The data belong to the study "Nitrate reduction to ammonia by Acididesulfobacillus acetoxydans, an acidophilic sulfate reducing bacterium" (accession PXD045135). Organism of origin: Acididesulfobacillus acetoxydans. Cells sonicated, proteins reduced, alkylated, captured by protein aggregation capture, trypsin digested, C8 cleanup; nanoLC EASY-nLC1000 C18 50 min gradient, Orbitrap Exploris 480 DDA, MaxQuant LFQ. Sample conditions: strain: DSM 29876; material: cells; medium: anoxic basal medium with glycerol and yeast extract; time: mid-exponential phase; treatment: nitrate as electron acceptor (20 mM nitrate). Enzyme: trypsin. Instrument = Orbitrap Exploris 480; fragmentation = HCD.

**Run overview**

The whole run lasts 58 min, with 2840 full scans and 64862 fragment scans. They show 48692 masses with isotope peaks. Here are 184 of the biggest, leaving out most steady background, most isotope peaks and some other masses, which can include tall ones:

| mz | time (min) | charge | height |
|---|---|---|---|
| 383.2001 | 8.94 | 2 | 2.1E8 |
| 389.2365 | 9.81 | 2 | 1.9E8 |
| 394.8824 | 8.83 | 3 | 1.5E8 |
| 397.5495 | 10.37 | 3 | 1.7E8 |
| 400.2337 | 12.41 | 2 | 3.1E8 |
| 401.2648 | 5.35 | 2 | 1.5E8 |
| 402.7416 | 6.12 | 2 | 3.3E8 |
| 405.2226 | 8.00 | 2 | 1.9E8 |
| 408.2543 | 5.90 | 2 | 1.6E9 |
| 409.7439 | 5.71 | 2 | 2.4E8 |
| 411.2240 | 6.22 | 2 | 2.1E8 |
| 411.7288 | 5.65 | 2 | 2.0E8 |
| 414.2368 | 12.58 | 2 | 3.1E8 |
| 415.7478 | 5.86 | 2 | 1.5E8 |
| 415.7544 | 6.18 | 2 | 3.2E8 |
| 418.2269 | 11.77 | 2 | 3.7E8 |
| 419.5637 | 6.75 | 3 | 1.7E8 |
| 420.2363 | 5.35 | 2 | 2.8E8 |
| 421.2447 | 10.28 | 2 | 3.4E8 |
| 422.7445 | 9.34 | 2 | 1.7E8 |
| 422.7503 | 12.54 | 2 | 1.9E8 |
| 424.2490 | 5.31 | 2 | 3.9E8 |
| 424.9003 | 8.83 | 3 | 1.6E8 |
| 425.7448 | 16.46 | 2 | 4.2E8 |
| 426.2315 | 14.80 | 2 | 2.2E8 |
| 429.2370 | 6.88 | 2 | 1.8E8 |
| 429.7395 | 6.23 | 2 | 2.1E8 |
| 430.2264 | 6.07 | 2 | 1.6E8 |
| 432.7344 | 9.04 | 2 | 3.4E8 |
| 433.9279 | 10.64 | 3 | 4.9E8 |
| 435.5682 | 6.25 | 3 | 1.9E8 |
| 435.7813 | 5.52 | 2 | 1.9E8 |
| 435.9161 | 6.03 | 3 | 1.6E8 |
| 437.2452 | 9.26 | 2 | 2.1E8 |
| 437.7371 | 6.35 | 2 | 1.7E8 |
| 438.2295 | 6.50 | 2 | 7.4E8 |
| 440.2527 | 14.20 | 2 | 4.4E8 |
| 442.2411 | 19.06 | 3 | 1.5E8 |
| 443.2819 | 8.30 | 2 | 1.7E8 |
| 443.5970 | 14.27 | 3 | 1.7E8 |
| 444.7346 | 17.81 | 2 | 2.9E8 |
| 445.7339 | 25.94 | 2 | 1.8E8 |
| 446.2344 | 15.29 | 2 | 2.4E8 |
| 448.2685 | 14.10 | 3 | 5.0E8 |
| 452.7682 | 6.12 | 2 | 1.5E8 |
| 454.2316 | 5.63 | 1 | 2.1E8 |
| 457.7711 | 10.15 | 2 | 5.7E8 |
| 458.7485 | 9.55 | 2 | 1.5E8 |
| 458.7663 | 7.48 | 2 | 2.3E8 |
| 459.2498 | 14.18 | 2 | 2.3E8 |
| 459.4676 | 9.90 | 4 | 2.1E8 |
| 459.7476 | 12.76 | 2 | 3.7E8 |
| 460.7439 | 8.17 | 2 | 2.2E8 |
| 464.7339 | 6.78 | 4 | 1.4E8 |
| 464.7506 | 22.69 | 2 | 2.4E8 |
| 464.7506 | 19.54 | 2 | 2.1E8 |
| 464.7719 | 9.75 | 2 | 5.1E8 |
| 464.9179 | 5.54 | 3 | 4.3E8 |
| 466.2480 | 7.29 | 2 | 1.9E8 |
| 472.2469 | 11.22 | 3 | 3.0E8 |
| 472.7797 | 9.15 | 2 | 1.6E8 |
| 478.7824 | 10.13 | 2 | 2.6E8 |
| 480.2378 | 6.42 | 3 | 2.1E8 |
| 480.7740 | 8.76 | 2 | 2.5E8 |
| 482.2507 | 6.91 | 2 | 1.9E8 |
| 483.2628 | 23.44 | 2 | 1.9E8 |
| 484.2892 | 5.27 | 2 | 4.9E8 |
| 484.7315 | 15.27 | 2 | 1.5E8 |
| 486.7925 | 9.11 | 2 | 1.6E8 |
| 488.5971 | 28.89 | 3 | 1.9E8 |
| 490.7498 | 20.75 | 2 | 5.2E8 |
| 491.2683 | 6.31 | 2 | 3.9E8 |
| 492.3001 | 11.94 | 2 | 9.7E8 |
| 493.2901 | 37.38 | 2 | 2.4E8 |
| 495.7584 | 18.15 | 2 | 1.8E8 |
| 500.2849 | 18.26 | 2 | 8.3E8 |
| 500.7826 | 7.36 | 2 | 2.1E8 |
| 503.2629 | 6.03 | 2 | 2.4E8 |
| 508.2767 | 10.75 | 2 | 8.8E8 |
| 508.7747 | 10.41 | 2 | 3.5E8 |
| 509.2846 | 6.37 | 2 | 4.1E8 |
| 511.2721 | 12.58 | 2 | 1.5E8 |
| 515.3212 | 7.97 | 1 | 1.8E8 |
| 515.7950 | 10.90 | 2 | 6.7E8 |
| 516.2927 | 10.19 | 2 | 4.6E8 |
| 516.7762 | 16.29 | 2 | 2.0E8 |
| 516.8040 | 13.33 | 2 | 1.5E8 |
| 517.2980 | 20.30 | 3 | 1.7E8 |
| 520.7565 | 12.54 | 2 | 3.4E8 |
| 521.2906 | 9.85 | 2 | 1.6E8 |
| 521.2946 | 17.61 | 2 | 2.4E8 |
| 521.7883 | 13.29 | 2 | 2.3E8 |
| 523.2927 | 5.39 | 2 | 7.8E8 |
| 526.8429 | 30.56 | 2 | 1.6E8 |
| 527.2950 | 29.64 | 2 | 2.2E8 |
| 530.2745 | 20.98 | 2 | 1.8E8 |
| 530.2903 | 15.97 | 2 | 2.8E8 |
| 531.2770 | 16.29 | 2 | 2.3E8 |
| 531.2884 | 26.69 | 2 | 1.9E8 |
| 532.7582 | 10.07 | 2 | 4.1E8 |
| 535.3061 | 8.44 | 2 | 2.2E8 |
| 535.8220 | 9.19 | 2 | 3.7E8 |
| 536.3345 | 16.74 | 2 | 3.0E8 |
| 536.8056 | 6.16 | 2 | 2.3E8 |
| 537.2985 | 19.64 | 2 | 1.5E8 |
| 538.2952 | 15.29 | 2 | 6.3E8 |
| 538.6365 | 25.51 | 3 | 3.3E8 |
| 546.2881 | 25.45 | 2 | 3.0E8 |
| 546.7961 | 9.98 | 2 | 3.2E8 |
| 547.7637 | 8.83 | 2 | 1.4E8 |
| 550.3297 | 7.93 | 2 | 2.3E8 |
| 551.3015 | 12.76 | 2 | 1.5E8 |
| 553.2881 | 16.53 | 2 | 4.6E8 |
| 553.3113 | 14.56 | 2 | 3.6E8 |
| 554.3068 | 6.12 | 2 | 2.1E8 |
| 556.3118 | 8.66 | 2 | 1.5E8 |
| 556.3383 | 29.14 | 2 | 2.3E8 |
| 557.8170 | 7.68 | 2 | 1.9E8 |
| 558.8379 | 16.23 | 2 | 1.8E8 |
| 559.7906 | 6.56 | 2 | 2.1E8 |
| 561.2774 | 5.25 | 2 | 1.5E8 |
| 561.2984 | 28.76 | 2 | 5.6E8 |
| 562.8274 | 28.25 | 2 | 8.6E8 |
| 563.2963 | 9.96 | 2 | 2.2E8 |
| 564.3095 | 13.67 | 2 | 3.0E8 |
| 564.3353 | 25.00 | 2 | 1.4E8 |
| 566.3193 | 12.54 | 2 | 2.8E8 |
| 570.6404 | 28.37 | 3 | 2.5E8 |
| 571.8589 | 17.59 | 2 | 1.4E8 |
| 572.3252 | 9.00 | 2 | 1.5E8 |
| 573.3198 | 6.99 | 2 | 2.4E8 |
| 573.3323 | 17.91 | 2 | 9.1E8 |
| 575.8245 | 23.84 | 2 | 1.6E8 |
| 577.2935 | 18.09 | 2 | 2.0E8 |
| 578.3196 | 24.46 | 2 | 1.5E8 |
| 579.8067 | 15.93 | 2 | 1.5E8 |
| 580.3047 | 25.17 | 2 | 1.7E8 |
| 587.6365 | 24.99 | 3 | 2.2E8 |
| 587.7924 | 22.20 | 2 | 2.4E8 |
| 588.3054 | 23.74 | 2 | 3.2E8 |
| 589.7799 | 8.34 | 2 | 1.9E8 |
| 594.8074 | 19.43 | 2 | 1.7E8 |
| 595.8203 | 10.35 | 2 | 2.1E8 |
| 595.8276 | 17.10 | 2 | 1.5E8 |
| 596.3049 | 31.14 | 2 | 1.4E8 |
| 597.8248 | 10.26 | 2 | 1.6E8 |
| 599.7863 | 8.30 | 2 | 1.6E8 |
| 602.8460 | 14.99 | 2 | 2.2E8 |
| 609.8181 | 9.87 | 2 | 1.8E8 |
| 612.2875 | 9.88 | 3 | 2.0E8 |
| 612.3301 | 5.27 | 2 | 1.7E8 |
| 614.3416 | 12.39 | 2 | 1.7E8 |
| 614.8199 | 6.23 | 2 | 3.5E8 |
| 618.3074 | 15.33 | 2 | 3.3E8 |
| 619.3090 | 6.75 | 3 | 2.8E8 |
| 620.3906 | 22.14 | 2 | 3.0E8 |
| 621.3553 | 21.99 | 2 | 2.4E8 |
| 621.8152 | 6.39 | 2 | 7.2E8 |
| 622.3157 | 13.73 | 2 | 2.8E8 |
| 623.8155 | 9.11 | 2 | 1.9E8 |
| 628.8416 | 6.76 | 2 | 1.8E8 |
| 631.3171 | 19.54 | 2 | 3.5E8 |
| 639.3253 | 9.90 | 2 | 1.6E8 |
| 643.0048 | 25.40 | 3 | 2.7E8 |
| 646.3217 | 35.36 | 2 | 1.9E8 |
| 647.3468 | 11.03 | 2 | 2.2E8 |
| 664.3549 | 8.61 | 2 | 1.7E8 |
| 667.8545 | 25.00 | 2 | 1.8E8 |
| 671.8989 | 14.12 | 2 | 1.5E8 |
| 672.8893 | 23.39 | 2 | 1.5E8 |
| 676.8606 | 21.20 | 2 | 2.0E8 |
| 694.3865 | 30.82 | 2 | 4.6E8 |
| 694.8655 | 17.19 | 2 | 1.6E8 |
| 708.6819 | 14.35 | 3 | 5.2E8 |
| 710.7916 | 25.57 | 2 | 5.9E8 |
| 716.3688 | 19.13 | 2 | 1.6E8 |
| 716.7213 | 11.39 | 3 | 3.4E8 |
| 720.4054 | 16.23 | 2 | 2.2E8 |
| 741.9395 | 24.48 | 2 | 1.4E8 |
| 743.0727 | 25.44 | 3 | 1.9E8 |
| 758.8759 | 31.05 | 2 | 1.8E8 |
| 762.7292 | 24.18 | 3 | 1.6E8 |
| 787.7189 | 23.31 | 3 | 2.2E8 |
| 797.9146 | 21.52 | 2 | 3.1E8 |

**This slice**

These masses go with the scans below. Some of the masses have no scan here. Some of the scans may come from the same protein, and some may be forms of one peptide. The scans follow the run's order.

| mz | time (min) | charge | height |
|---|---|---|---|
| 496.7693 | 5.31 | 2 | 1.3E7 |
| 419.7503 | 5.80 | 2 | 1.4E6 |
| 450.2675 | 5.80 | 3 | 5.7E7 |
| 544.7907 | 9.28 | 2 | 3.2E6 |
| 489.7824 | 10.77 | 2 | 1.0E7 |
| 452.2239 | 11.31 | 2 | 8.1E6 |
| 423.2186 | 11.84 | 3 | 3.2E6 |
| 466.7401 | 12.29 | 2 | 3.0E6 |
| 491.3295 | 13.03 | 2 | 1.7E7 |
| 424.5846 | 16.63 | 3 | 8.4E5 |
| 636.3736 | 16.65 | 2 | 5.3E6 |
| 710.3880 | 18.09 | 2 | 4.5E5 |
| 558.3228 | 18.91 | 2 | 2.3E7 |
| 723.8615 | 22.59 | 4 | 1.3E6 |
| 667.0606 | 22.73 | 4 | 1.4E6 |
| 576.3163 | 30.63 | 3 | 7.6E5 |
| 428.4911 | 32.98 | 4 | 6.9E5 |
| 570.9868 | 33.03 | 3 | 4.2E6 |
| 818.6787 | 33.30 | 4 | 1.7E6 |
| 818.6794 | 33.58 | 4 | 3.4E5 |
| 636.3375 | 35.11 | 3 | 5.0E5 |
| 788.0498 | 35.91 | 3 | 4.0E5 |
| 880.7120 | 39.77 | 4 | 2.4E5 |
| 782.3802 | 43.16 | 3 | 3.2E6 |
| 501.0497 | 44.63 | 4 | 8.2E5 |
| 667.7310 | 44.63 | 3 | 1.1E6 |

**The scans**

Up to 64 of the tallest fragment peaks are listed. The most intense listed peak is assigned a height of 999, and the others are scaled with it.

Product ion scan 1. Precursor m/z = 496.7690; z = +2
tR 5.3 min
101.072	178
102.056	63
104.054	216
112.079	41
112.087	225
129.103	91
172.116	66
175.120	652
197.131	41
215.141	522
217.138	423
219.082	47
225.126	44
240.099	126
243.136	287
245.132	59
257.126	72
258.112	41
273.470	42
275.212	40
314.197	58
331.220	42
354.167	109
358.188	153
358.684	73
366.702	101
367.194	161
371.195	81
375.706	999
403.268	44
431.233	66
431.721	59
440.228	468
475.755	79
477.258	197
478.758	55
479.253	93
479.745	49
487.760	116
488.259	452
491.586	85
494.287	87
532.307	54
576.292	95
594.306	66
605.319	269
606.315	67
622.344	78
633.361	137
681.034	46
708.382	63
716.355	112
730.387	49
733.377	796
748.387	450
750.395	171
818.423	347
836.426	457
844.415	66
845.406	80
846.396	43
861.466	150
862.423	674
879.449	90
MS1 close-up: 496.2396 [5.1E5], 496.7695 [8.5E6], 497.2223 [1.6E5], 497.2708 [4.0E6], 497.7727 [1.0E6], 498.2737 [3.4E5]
ID: IEQQYRR
Certainty: confident, 99%
Interpreted peaks: 375.706: y5++, 733.377: y5-NH3, 862.423: y6-NH3, 175.120: y1, 215.141: a2, 440.228: y6++, 488.259: parent-NH3++, 818.423: b6, 243.136: b2, 605.319: y4-NH3, 112.087: R-NH3 immonium, 477.258: y3-NH3, 101.072: Q immonium, 367.194: y5-NH3++, 240.099: int EQ-H2O, 487.760: parent-H2O++, 354.167: b3-NH3, 576.292: int QQYR, 879.449: y6, 494.287: y3, 371.195: b3, 622.344: y4, 257.126: int QQ, 102.056: E immonium, 314.197: y2-NH3, 225.126: b2-H2O, 331.220: y2, 258.112: int EQ

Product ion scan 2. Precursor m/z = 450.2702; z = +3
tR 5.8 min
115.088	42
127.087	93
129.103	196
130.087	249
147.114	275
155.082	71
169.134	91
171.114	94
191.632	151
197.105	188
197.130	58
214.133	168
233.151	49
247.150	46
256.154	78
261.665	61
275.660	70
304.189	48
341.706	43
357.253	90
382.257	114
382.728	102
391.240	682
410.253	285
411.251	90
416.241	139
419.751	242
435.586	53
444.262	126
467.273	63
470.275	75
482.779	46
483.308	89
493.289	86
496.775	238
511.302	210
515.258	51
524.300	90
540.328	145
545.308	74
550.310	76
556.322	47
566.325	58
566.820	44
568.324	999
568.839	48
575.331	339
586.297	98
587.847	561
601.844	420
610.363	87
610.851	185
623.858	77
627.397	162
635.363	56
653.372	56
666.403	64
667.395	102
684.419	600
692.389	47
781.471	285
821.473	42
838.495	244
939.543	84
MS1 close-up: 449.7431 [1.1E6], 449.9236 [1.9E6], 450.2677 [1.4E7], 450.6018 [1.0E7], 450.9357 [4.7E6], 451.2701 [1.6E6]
ID: GRPVTGPGNRPLK
Certainty: confident, 99%
Interpreted peaks: 568.324: b6, 391.240: y7++, 684.419: y6, 601.844: b12++, 781.471: y7, 410.253: b4, 147.114: y1, 130.087: y1-NH3, 838.495: y8, 419.751: y8++, 496.775: b10++, 511.302: b5, 129.103: y1-H2O, 197.105: b2-NH3, 214.133: b2, 627.397: y5, 540.328: a6, 444.262: parent-H2O+++, 382.257: a4, 667.395: y6-NH3, 382.728: y7-NH3++, 127.087: int GP-CO, 169.134: int PV-CO, 357.253: y3, 483.308: a5, 493.289: b5-H2O, 939.543: y9, 256.154: b5++, 550.310: b6-H2O, 470.275: y9++, 545.308: b11++, 155.082: int GP, 275.660: b6-H2O++, 197.130: int PV, 635.363: int PGNRPL, 247.150: b5-H2O++, 821.473: y8-NH3

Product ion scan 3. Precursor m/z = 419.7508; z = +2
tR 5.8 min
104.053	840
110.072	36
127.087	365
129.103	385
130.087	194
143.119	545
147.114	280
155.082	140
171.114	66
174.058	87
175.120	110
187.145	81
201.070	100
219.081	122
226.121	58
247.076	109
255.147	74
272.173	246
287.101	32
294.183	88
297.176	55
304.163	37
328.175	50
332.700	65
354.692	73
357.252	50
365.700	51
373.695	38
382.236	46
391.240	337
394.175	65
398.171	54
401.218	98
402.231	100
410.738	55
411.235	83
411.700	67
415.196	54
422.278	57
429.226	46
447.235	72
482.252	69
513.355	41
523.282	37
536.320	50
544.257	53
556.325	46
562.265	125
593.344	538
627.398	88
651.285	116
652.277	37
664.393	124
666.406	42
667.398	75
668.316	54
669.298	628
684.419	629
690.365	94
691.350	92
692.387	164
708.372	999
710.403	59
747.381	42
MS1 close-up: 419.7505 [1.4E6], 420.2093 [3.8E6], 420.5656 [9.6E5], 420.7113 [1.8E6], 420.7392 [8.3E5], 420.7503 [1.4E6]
Against scan 2, the neutral mass is about 510.30 Da lighter. The two peak together, so the shorter may have broken off the longer in the ion source. Shared peaks include that scan's y1, y3, y5, y6 and y7++.
ID: GPGNRPLK
Certainty: confident, 99%
Interpreted peaks: 684.419: y6, 129.103: y1-H2O, 127.087: a2, 391.240: y7++, 147.114: y1, 130.087: y1-NH3, 692.387: b7, 155.082: b2, 664.393: a7, 627.398: y5, 411.235: parent-NH3++, 667.398: y6-NH3, 482.252: b5, 328.175: int GNR, 357.252: y3, 513.355: y4

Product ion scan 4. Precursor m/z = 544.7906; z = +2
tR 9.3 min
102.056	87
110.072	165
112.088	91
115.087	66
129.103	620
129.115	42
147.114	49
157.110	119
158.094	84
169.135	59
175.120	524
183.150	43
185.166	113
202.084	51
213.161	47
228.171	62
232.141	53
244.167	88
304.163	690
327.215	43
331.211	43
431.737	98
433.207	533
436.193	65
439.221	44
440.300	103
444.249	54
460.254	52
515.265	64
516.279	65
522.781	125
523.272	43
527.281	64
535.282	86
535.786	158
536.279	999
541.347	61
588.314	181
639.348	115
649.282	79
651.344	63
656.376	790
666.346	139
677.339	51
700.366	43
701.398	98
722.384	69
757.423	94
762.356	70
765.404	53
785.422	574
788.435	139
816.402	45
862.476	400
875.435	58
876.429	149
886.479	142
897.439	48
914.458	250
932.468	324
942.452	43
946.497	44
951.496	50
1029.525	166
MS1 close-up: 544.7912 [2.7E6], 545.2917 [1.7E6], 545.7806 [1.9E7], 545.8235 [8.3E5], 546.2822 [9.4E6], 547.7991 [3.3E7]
ID: RGLITDEER
Certainty: confident, 99%
Interpreted peaks: 536.279: parent-NH3++, 656.376: b6, 304.163: y2, 785.422: b7, 433.207: y3, 175.120: y1, 932.468: y8, 914.458: b8, 535.786: parent-H2O++, 157.110: y1-H2O, 639.348: b6-NH3, 440.300: b4, 757.423: a7, 112.088: R-NH3 immonium, 102.056: E immonium, 158.094: y1-NH3, 649.282: y5, 541.347: b5, 897.439: b8-NH3, 327.215: b3, 129.115: a1
Apparently also in the isolation window: GSGTSIQEVGR, 2+, precursor 545.78. Ions: 202.084: b3, 232.141: y2, 331.211: y3, 460.254: y4, 588.314: y5, 701.398: y6, 788.435: y7, 946.497: y9

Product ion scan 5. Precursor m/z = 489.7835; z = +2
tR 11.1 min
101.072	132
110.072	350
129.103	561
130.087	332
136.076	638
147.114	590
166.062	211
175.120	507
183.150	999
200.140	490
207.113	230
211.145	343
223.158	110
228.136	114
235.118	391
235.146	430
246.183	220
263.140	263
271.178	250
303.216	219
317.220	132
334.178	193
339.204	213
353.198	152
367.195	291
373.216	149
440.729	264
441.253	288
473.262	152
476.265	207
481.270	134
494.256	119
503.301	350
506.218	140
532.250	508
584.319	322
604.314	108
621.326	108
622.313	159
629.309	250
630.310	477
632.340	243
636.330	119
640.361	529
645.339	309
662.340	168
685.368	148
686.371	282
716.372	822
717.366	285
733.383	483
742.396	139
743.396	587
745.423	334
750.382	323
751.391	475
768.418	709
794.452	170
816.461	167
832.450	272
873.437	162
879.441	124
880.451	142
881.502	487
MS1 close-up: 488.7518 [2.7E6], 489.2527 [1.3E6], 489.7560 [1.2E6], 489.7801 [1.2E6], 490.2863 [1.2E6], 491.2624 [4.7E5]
ID: unassigned

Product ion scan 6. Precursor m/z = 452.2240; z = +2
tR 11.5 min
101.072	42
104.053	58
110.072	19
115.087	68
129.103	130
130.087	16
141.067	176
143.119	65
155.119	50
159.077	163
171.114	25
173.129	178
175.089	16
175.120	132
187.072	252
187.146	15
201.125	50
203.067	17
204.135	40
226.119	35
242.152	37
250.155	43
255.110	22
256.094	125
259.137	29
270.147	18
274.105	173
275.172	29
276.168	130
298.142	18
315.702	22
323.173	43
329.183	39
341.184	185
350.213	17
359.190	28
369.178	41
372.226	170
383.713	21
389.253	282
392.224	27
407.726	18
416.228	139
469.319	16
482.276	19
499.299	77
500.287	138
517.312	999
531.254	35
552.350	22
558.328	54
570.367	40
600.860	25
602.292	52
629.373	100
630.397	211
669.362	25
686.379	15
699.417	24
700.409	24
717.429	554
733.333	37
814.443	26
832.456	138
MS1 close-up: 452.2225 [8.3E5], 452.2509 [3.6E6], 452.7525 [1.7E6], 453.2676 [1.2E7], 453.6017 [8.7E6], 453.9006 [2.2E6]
ID: GLMADPSGR
Certainty: probable, 90%
Interpreted peaks: 416.228: y4, 175.120: y1, 143.119: a2, 104.053: M immonium, 602.292: y6, 733.333: y7, 531.254: y5, 171.114: b2
Apparently also in the isolation window: ADSIQITR, 2+, precursor 452.25. Ions: 187.072: b2, 274.105: b3, 276.168: y2, 389.253: y3, 517.312: y4, 630.397: y5, 717.429: y6, 832.456: y7

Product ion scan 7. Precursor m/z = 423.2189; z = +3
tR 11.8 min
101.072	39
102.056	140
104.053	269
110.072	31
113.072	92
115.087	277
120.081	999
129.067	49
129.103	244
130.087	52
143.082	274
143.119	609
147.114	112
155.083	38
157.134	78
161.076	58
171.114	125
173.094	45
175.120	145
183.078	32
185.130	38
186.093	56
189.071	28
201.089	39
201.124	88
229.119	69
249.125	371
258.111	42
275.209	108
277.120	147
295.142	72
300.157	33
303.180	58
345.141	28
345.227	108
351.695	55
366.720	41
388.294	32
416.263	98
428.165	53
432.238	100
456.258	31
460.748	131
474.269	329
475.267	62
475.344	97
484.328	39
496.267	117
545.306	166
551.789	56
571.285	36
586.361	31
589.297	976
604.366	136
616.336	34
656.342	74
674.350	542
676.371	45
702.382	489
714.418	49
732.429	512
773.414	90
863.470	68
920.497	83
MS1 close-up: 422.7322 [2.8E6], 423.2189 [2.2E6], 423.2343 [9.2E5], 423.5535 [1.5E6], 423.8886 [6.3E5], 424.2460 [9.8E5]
ID: FEAGMGAESIKK
Certainty: confident, 99%
Interpreted peaks: 120.081: F immonium, 732.429: y7, 249.125: a2, 104.053: M immonium, 129.103: y1-H2O, 277.120: b2, 102.056: E immonium, 604.366: y5, 460.748: y9++, 496.267: y10++, 147.114: y1, 275.209: y2, 432.238: y8++, 920.497: y9, 863.470: y8, 551.789: y11-H2O++, 130.087: y1-NH3, 714.418: y7-H2O, 258.111: int EAG, 366.720: y7++, 388.294: y3, 586.361: y5-H2O, 345.141: int GAES
Apparently also in the isolation window: AAIDEGLR, 2+, precursor 422.73. Ions: 143.082: b2, 175.120: y1, 345.227: y3, 474.269: y4, 589.297: y5, 702.382: y6, 773.414: y7

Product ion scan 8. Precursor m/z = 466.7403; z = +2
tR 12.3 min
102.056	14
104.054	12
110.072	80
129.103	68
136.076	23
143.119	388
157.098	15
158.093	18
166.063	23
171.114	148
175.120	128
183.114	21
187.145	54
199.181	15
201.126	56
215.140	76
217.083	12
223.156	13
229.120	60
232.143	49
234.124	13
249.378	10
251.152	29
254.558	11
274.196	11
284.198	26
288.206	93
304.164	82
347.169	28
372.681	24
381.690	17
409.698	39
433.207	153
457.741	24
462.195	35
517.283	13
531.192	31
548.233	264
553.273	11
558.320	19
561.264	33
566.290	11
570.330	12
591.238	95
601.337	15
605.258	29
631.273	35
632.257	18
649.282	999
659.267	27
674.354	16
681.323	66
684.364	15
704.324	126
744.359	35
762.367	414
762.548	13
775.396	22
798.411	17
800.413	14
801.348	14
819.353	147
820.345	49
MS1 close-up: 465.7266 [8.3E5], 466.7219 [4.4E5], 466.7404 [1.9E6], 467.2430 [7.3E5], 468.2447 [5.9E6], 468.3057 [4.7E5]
Against scan 4, the neutral mass is about 156.10 Da lighter. Recurring here: scan 4's y1, y2, y3 and y5. Shifted by that mass: that scan's b3 to 171.114 (b2 here), b4 to 284.198 (b3 here).
ID: GLITDEER
Certainty: confident, 99%
Interpreted peaks: 649.282: y5, 762.367: y6, 143.119: a2, 548.233: y4, 433.207: y3, 171.114: b2, 175.120: y1, 304.164: y2, 215.140: int IT, 187.145: int IT-CO, 631.273: y5-H2O, 744.359: y6-H2O, 284.198: b3, 372.681: y6-H2O++, 632.257: y5-NH3, 158.093: y1-NH3, 381.690: y6++, 102.056: E immonium, 217.083: int TD

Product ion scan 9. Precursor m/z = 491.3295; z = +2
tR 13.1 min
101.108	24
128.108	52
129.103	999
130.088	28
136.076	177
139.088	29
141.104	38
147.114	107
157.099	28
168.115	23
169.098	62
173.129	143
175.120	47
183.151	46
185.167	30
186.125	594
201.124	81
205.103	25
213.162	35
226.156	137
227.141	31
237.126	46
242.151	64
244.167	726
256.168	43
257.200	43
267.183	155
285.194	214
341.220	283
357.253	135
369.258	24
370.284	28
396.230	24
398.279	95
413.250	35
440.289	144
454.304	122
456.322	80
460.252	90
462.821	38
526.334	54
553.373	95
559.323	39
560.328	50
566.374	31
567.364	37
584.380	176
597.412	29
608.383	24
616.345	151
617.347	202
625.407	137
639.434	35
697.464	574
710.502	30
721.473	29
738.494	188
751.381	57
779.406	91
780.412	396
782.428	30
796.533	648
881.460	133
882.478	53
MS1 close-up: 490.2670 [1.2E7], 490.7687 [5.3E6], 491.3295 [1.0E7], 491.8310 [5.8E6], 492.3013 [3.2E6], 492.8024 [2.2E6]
ID: GKVLQVLPK
Certainty: confident, 99%
Interpreted peaks: 129.103: y1-H2O, 244.167: y2, 796.533: y7, 186.125: b2, 697.464: y6, 341.220: int VLQ, 285.194: b3, 738.494: b7, 584.380: y5, 267.183: b3-H2O, 440.289: int VLQV, 226.156: y2-H2O, 625.407: b6, 357.253: y3, 454.304: y8-NH3++, 147.114: y1, 398.279: b4, 456.322: y4, 242.151: int LQ, 169.098: b2-NH3, 526.334: b5, 257.200: a3, 462.821: y8++, 213.162: int VL, 227.141: y2-NH3, 185.167: int VL-CO, 597.412: a6, 130.088: y1-NH3, 370.284: a4, 608.383: b6-NH3, 101.108: K immonium, 168.115: b2-H2O
Apparently also in the isolation window: VTYGVGVER, 2+, precursor 490.27. Ions: 175.120: y1, 201.124: b2, 460.252: y4, 559.323: y5, 616.345: y6, 779.406: y7

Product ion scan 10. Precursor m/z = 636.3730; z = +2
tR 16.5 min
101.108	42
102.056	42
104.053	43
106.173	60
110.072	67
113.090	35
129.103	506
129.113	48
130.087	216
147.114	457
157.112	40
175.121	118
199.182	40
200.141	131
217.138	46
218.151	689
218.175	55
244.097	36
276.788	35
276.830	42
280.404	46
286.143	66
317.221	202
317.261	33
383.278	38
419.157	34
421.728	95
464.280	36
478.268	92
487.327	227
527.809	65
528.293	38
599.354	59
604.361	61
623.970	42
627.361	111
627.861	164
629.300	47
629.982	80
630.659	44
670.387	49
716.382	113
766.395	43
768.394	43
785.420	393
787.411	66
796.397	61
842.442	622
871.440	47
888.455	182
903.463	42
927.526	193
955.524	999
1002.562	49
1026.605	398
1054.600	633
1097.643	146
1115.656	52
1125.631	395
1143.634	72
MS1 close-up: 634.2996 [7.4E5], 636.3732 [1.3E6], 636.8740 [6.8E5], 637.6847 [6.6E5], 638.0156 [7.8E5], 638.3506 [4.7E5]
ID: RILSEADGLVAK
Certainty: confident, 99%
Interpreted peaks: 955.524: b9, 218.151: y2, 1054.600: b10, 842.442: b8, 129.103: y1-H2O, 147.114: y1, 1026.605: a10, 1125.631: b11, 785.420: b7, 487.327: y5, 130.087: y1-NH3, 317.221: y3, 927.526: a9, 627.861: parent-NH3++, 1097.643: a11, 200.141: y2-H2O, 627.361: parent-H2O++, 421.728: b8++, 478.268: b9++, 286.143: int DGL, 599.354: b5, 1002.562: y10, 670.387: b6, 129.113: a1, 768.394: b7-NH3, 101.108: K immonium, 102.056: E immonium, 383.278: b3

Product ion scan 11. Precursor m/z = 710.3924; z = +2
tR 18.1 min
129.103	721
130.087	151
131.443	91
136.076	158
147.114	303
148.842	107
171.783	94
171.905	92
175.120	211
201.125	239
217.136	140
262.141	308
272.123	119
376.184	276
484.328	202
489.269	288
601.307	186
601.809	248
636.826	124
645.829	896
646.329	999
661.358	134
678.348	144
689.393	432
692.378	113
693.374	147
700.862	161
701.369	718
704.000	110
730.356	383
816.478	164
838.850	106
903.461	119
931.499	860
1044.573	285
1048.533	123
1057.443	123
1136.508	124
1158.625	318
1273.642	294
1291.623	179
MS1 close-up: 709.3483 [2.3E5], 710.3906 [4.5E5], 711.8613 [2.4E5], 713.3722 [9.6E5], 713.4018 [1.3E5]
ID: VYRLQGVDINDK
Certainty: probable, 90%
Interpreted peaks: 931.499: b8, 129.103: y1-H2O, 701.369: parent-H2O++, 1158.625: b10, 262.141: y2, 147.114: y1, 1273.642: b11, 489.269: y4, 1044.573: b9, 376.184: y3, 816.478: b7, 136.076: Y immonium, 130.087: y1-NH3, 272.123: int GVD

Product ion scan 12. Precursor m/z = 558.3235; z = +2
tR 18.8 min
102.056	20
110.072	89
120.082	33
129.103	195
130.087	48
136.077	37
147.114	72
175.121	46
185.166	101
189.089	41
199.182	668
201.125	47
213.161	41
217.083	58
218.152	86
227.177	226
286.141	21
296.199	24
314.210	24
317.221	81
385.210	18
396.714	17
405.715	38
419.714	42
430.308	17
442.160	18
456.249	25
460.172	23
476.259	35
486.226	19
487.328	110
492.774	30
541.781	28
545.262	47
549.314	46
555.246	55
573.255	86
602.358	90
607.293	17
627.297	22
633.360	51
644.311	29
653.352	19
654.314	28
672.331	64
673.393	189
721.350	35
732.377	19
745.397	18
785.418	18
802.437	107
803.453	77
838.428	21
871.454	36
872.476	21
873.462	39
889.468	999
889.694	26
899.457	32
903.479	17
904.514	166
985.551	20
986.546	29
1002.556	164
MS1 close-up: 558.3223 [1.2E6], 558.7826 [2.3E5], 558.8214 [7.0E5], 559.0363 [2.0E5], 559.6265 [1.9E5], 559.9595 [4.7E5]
Relative to scan 10, the neutral mass is about 156.10 Da lighter. Shared peaks include that scan's y1, y2, y3, y5 and y10. Moved by the same mass: scan 10's b3 to 227.177 (b2 here).
ID: ILSEADGLVAK
Certainty: confident, 99%
Interpreted peaks: 889.468: y9, 199.182: a2, 227.177: b2, 129.103: y1-H2O, 673.393: y7, 1002.556: y10, 487.328: y5, 802.437: y8, 185.166: int LV-CO, 602.358: y6, 218.152: y2, 317.221: y3, 147.114: y1, 217.083: int SE, 130.087: y1-NH3, 201.125: y2-NH3, 549.314: parent-H2O++, 213.161: int LV, 189.089: int SE-CO, 871.454: y9-H2O, 492.774: y10-H2O++, 296.199: b3-H2O, 314.210: b3, 286.141: int DGL, 102.056: E immonium, 385.210: int DGLV, 785.418: y8-NH3, 430.308: y4

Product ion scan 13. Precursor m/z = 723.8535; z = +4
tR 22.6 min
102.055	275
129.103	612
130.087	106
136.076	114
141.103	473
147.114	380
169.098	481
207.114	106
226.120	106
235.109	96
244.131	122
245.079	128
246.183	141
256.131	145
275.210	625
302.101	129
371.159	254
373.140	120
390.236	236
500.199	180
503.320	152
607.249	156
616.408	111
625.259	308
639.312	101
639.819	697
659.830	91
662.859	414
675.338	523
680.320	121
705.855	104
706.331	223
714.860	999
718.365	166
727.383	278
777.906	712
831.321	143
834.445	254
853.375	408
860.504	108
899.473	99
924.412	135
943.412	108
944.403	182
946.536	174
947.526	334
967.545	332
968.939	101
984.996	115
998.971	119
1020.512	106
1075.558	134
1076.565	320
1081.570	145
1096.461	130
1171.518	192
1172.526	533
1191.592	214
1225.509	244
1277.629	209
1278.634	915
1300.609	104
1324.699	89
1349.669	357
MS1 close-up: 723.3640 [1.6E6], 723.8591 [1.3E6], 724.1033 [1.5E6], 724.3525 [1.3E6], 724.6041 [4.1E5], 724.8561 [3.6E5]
ID: VHDGDTVEAGDELTEGSVNPHDMLKVK
Certainty: probable, 90%
Interpreted peaks: 777.906: y14++, 129.103: y1-H2O, 662.859: y12++, 853.375: b8, 147.114: y1, 967.545: y8, 625.259: b6, 727.383: y13++, 102.055: E immonium, 834.445: y15++, 1225.509: b12, 607.249: b6-H2O, 246.183: y2, 924.412: b9, 1096.461: b11, 302.101: int GDE, 244.131: int GSV, 373.140: int EAGD, 984.996: y18++, 130.087: y1-NH3, 226.120: int GSV-H2O, 1020.512: y19++, 1324.699: y12

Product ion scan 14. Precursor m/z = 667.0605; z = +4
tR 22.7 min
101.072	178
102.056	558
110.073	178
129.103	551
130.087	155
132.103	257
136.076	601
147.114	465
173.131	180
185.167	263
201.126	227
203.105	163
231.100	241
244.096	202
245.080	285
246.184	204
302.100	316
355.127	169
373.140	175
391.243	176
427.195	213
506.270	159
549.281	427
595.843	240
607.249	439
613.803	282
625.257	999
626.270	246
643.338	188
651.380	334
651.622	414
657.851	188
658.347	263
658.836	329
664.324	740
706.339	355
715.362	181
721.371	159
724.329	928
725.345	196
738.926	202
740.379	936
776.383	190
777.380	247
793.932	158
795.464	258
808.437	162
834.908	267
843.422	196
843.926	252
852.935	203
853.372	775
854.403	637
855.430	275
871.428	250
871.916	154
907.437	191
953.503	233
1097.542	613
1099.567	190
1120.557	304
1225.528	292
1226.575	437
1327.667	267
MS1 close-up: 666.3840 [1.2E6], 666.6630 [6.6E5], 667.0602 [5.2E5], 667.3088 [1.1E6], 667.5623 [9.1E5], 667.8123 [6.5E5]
Relative to scan 13, this peptide measures about 227.17 Da lighter. Shared peaks include that scan's b6, b8 and y1. Moved by the same mass, divided by the ion's charge: scan 13's y8 to 740.379 (y6 here), y12 to 1097.542 (y10 here), y12++ to 549.281 (y10++ here), y13++ to 613.803 (y11++ here), y14++ to 664.324 (y12++ here).
ID: VHDGDTVEAGDELTEGSVNPHDMLK
Certainty: confident, 99%
Interpreted peaks: 625.257: b6, 740.379: y6, 724.329: b7, 853.372: b8, 664.324: y12++, 854.403: y7, 1097.542: y10, 102.056: E immonium, 129.103: y1-H2O, 147.114: y1, 607.249: b6-H2O, 1226.575: y11, 549.281: y10++, 302.100: int GDE, 245.080: int DE, 613.803: y11++, 231.100: int TE, 953.503: y8, 201.126: int TV, 427.195: b8++, 244.096: int AGD, 776.383: y14-H2O++, 173.131: int TV-CO, 110.073: H immonium, 391.243: y3, 373.140: int EAGD, 203.105: int TE-CO, 506.270: y4, 130.087: y1-NH3

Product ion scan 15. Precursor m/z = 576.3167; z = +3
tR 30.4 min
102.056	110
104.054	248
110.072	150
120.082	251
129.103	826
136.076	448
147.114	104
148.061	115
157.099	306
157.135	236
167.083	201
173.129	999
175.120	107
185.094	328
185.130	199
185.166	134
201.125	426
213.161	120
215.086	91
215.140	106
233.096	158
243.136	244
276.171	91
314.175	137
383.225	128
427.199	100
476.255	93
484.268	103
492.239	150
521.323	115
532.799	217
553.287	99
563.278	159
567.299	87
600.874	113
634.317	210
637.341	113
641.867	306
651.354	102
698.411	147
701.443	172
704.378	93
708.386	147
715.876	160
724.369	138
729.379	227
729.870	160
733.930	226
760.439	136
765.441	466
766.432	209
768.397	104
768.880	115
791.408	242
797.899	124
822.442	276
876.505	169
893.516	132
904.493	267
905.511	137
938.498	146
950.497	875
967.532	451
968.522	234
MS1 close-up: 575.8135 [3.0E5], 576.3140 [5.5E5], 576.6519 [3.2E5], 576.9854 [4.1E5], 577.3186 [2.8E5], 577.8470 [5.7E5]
ID: EMALELFKPFVM(ox)KK
Certainty: probable, 90%
Interpreted peaks: 129.103: y1-H2O, 765.441: y6, 641.867: y10++, 120.082: F immonium, 104.054: M immonium, 733.930: y12++, 701.443: y6-CH4SO, 876.505: y7-NH3, 233.096: a2, 698.411: y11++, 893.516: y7, 383.225: y6++, 521.323: y4, 102.056: a1, 147.114: y1, 651.354: y5-NH3, 427.199: b4-H2O

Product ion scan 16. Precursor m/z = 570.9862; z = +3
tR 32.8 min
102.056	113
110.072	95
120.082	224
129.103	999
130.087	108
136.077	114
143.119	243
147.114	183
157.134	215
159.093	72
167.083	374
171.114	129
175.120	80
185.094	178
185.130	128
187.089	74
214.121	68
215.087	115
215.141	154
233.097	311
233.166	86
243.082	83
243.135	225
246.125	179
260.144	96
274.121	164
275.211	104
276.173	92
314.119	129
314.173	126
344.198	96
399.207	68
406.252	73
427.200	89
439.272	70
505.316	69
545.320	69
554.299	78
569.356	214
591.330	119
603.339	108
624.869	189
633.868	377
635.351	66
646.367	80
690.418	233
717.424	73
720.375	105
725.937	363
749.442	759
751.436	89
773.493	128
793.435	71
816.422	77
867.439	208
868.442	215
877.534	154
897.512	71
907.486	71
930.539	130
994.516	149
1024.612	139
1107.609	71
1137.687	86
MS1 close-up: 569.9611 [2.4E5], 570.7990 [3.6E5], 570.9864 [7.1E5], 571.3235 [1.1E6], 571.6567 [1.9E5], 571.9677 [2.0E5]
Against scan 15, this peptide measures about 15.99 Da lighter. The peaks in common include that scan's y1. Moved by the same mass, divided by the ion's charge: scan 15's y6 to 749.442, y7 to 877.534, y10++ to 633.868, y11++ to 690.418, y12++ to 725.937.
ID: EMALELFKPFVMKK
Certainty: confident, 99%
Interpreted peaks: 129.103: y1-H2O, 749.442: y6, 633.868: y10++, 725.937: y12++, 233.097: a2, 690.418: y11++, 243.135: int LE, 120.082: F immonium, 157.134: int AL-CO, 569.356: y9++, 624.869: y10-H2O++, 147.114: y1, 877.534: y7, 215.141: int LE-CO, 1024.612: y8, 314.119: b3-H2O, 185.130: int AL, 314.173: int ALE, 102.056: a1, 130.087: y1-NH3, 603.339: int PFVMK, 275.211: y2, 260.144: int MK, 344.198: int PFV, 276.173: int FK, 427.200: b4-H2O, 1137.687: y9, 243.082: b2-H2O, 406.252: y3, 717.424: y12-NH3++, 439.272: y7++, 505.316: y4, 635.351: y5-NH3

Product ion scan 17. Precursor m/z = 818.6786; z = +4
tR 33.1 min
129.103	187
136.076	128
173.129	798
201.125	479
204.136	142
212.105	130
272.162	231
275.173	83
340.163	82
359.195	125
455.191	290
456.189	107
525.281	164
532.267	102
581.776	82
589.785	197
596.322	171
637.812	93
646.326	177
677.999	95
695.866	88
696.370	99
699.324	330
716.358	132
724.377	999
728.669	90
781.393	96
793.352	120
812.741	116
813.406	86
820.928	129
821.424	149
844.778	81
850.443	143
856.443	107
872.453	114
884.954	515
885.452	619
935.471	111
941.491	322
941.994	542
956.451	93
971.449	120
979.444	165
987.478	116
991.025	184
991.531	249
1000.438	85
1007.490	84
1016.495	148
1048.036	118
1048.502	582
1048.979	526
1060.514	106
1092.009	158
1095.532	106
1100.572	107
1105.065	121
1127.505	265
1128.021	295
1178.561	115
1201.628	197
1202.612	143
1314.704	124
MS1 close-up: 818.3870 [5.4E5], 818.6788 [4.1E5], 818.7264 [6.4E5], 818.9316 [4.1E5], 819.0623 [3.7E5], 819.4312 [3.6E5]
ID: DGRPVAQPNQDLVLGAYYLTIDRPGATGEGK
Certainty: confident, 99%
Interpreted peaks: 724.377: b7, 885.452: y17++ iso1, 941.994: y18++ iso1, 884.954: y17++, 699.324: y8-NH3, 941.491: y18++, 455.191: int PNQD, 991.531: y19++ iso1, 589.785: b11++, 1201.628: y12, 129.103: y1-H2O, 991.025: y19++, 646.326: b12++, 596.322: b6, 525.281: b5, 821.424: b8, 204.136: y2, 716.358: y8, 820.928: y15++, 136.076: Y immonium, 1314.704: y13, 1105.065: y21++, 987.478: y10, 1178.561: b11, 872.453: y9, 935.471: b9, 1100.572: y11, 856.443: y16++, 532.267: b10++, 696.370: b13++ iso1, 637.812: b12-NH3++, 695.866: b13++, 340.163: int QPN

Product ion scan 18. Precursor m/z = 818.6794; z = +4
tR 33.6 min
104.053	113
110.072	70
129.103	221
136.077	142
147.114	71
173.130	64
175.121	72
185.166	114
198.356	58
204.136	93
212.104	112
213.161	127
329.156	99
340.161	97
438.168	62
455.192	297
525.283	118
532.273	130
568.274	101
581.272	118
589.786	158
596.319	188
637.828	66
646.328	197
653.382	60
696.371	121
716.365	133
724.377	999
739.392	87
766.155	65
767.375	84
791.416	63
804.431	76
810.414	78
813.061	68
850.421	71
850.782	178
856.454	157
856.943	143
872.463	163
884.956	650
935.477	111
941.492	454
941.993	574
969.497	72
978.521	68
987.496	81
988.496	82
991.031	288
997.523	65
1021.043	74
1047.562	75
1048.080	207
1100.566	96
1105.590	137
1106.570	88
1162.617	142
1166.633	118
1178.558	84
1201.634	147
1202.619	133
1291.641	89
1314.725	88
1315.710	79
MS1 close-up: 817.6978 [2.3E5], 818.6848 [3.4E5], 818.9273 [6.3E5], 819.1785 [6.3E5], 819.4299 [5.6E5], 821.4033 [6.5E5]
The same precursor as scan 17. Shared peaks include that scan's y10, y11, y12, y13, y16++, y17++, y18++ and y19++.
ID: DGRPVAQPNQDLVLGAYYLTIDRPGATGEGK
Certainty: confident, 99%
Interpreted peaks: 724.377: b7, 884.956: y17++, 941.993: y18++ iso1, 941.492: y18++, 455.192: int PNQD, 991.031: y19++, 129.103: y1-H2O, 646.328: b12++, 596.319: b6, 872.463: y9, 589.786: b11++, 856.454: y16++, 1201.634: y12, 136.077: Y immonium, 716.365: y8, 532.273: b10++, 213.161: int LV, 525.283: b5, 581.272: b11-NH3++, 185.166: int LV-CO, 212.104: int PN, 935.477: b9, 568.274: int PNQDL, 329.156: b3, 340.161: int QPN, 1100.566: y11, 204.136: y2, 1291.641: b12, 1314.725: y13, 739.392: y14++, 1178.558: b11, 988.496: y10 iso1, 987.496: y10, 1047.562: y20++, 969.497: y10-H2O, 147.114: y1

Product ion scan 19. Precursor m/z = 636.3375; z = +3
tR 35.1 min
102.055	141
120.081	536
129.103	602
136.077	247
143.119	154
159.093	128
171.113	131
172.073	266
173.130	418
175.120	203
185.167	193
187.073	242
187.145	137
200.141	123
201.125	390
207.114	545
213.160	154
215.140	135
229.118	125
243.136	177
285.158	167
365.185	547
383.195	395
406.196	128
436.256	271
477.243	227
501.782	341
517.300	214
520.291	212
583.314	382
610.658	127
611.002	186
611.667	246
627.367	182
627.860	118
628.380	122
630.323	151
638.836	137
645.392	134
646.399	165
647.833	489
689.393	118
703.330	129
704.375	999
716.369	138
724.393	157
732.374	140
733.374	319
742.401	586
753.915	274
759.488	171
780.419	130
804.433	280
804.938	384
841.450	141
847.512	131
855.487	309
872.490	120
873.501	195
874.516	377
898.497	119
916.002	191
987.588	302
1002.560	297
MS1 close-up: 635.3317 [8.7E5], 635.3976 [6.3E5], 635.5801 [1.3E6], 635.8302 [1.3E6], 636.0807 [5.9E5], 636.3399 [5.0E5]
ID: EGLTVLEYFISSHGARK
Certainty: probable, 90%
Interpreted peaks: 704.375: y12++, 129.103: y1-H2O, 742.401: b7, 120.081: F immonium, 647.833: y11++, 383.195: b4-H2O, 804.938: y14++ iso1, 583.314: y10++, 501.782: y9++, 855.487: y8, 1002.560: y9, 804.433: y14++, 753.915: y13++, 136.077: Y immonium, 187.073: b2, 724.393: b7-H2O, 102.055: a1, 638.836: y11-H2O++

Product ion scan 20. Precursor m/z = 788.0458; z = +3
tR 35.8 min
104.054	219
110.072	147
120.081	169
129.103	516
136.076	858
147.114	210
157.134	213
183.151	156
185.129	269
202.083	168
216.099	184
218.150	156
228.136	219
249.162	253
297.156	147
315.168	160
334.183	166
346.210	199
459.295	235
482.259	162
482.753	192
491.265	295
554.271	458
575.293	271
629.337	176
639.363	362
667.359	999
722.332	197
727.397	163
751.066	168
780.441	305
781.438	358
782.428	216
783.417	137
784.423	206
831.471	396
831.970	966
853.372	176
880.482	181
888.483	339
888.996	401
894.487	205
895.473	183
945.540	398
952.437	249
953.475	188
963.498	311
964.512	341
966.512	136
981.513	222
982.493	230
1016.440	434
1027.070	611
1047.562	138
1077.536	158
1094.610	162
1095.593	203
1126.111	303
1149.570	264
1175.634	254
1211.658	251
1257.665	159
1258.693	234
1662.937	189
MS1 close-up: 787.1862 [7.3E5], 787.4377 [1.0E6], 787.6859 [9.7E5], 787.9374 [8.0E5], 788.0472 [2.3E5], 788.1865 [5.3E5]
ID: ALMDTLDKFNPVYMM(ox)ANSGAR via the M+1 peak
Certainty: probable, 90%
Interpreted peaks: 136.076: Y immonium, 1016.440: y9, 575.293: y6, 185.129: b2, 1149.570: b10, 952.437: y9-CH4SO, 104.054: M immonium, 157.134: a2, 722.332: y7, 853.372: y8, 120.081: F immonium

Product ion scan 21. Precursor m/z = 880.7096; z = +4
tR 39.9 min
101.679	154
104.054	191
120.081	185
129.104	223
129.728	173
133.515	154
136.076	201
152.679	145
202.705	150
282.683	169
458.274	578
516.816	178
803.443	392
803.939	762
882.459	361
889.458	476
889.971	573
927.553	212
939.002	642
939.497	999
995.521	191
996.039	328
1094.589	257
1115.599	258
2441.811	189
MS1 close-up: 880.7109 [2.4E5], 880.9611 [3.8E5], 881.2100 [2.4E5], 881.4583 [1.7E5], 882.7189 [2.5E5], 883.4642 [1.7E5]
ID: TAMESIQQIVDVNTIVGDPVETHDGSVIIPVSR
Certainty: possible, 60%
Interpreted peaks: 939.497: y18++ iso1, 939.002: y18++, 458.274: y4, 889.458: y17++, 803.443: y15++, 927.553: y9, 104.054: M immonium, 995.521: y19++

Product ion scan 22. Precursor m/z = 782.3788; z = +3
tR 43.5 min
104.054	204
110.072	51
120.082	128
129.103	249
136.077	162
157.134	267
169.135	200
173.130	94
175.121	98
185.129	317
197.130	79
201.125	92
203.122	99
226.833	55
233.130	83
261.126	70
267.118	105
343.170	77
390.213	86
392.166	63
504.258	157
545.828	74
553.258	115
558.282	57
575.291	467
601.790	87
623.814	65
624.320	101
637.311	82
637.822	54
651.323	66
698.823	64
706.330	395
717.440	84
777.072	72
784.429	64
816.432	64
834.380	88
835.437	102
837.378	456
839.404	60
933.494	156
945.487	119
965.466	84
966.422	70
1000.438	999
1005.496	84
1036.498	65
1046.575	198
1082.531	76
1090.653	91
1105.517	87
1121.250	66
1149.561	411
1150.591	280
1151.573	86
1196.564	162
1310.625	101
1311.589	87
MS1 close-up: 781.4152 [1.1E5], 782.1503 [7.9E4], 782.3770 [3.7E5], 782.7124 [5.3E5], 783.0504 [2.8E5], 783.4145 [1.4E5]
ID: ALMDTLDKFNPVYMMANSGAR
Certainty: confident, 99%
Interpreted peaks: 1000.438: y9, 575.291: y6, 837.378: y8, 1149.561: b10, 706.330: y7, 185.129: b2, 157.134: a2, 104.054: M immonium, 169.135: int PV-CO, 136.077: Y immonium, 1196.564: y11, 504.258: y5, 120.082: F immonium, 1310.625: y12, 175.121: y1, 390.213: y4, 197.130: int PV, 623.814: b11++

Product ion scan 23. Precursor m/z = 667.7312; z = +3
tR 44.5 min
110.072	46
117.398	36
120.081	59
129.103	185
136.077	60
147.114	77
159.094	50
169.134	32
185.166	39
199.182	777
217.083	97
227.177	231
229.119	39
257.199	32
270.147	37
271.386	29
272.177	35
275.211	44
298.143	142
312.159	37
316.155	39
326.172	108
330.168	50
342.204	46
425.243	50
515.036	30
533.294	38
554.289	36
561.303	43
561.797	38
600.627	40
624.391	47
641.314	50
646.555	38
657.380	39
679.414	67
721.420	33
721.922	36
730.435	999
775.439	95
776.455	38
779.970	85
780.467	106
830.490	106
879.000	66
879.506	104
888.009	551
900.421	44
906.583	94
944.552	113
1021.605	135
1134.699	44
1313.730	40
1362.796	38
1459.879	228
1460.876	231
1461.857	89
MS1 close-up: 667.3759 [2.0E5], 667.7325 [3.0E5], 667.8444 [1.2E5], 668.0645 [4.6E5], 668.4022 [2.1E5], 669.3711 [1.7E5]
ID: IIDTVPDLIDKVSGLFKK
Certainty: confident, 99%
Interpreted peaks: 730.435: y13++, 199.182: a2, 888.009: y16++, 1460.876: y13 iso1, 227.177: b2, 1459.879: y13, 129.103: y1-H2O, 298.143: int DTV-H2O, 1021.605: y9, 944.552: y17++, 326.172: int PDL, 780.467: y14++ iso1, 830.490: y15++, 879.506: y16-NH3++, 217.083: int DT, 906.583: y8, 779.970: y14++, 147.114: y1, 679.414: y6, 879.000: y16-H2O++, 120.081: F immonium, 330.168: int IDT, 425.243: b4-H2O, 624.391: y11++, 342.204: b3, 1134.699: y10, 275.211: y2, 316.155: int DTV, 229.119: int ID, 1362.796: y12, 312.159: int VPD, 554.289: int PDLID, 721.922: y13-NH3++, 721.420: y13-H2O++, 257.199: y2-H2O

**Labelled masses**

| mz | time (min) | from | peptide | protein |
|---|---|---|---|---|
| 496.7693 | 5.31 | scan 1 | IEQQYRR | rpoC |
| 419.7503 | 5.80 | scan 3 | GPGNRPLK | rpoC |
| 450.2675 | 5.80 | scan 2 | GRPVTGPGNRPLK | rpoC |
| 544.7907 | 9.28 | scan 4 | RGLITDEER | rpoC |
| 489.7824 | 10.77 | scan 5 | unknown | - |
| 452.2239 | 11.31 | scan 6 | GLMADPSGR | rpoC |
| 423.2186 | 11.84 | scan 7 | FEAGMGAESIKK | rpoC |
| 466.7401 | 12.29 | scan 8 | GLITDEER | rpoC |
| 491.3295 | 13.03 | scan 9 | GKVLQVLPK | rplX |
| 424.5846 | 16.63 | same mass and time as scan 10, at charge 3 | RILSEADGLVAK | rpoC |
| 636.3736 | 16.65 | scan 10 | RILSEADGLVAK | rpoC |
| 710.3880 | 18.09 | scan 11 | VYRLQGVDINDK | rpoC |
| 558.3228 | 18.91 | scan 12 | ILSEADGLVAK | rpoC |
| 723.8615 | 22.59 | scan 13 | VHDGDTVEAGDELTEGSVNPHDMLKVK | rpoC |
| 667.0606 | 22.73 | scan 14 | VHDGDTVEAGDELTEGSVNPHDMLK | rpoC |
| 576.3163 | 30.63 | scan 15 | EMALELFKPFVM(ox)KK | rpoC |
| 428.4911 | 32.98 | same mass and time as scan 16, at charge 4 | EMALELFKPFVMKK | rpoC |
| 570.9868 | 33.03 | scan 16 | EMALELFKPFVMKK | rpoC |
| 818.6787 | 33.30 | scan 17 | DGRPVAQPNQDLVLGAYYLTIDRPGATGEGK | rpoC |
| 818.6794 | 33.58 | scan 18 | DGRPVAQPNQDLVLGAYYLTIDRPGATGEGK | rpoC |
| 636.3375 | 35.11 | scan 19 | EGLTVLEYFISSHGARK | rpoC |
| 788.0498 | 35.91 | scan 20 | ALMDTLDKFNPVYMM(ox)ANSGAR via the M+1 peak | rpoC |
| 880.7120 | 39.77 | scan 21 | TAMESIQQIVDVNTIVGDPVETHDGSVIIPVSR (uncertain) | Spore_ytfJ: sporulation protein YtfJ (A0A8S0X5Z0), if the peptide is right |
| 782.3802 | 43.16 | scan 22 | ALMDTLDKFNPVYMMANSGAR | rpoC |
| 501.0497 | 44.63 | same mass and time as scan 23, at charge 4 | IIDTVPDLIDKVSGLFKK | Spore_ytfJ: sporulation protein YtfJ (A0A8S0X5Z0) |
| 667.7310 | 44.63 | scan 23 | IIDTVPDLIDKVSGLFKK | Spore_ytfJ: sporulation protein YtfJ (A0A8S0X5Z0) |

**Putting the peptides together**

- Scans 1, 2, 3, 4, 6, 7, 8, 10, 11, 12, 13, 14, 15, 16, 17, 18, 19, 20 and 22: 16 peptides of DNA-directed RNA polymerase subunit beta' (rpoC, A0A8S0WLQ8). These scans cover residues 166-177, 302-314, 360-373, 484-514, 638-664, 682-702, 716-724, 736-752, 977-1003 and 1019-1030 of its 1156 residues.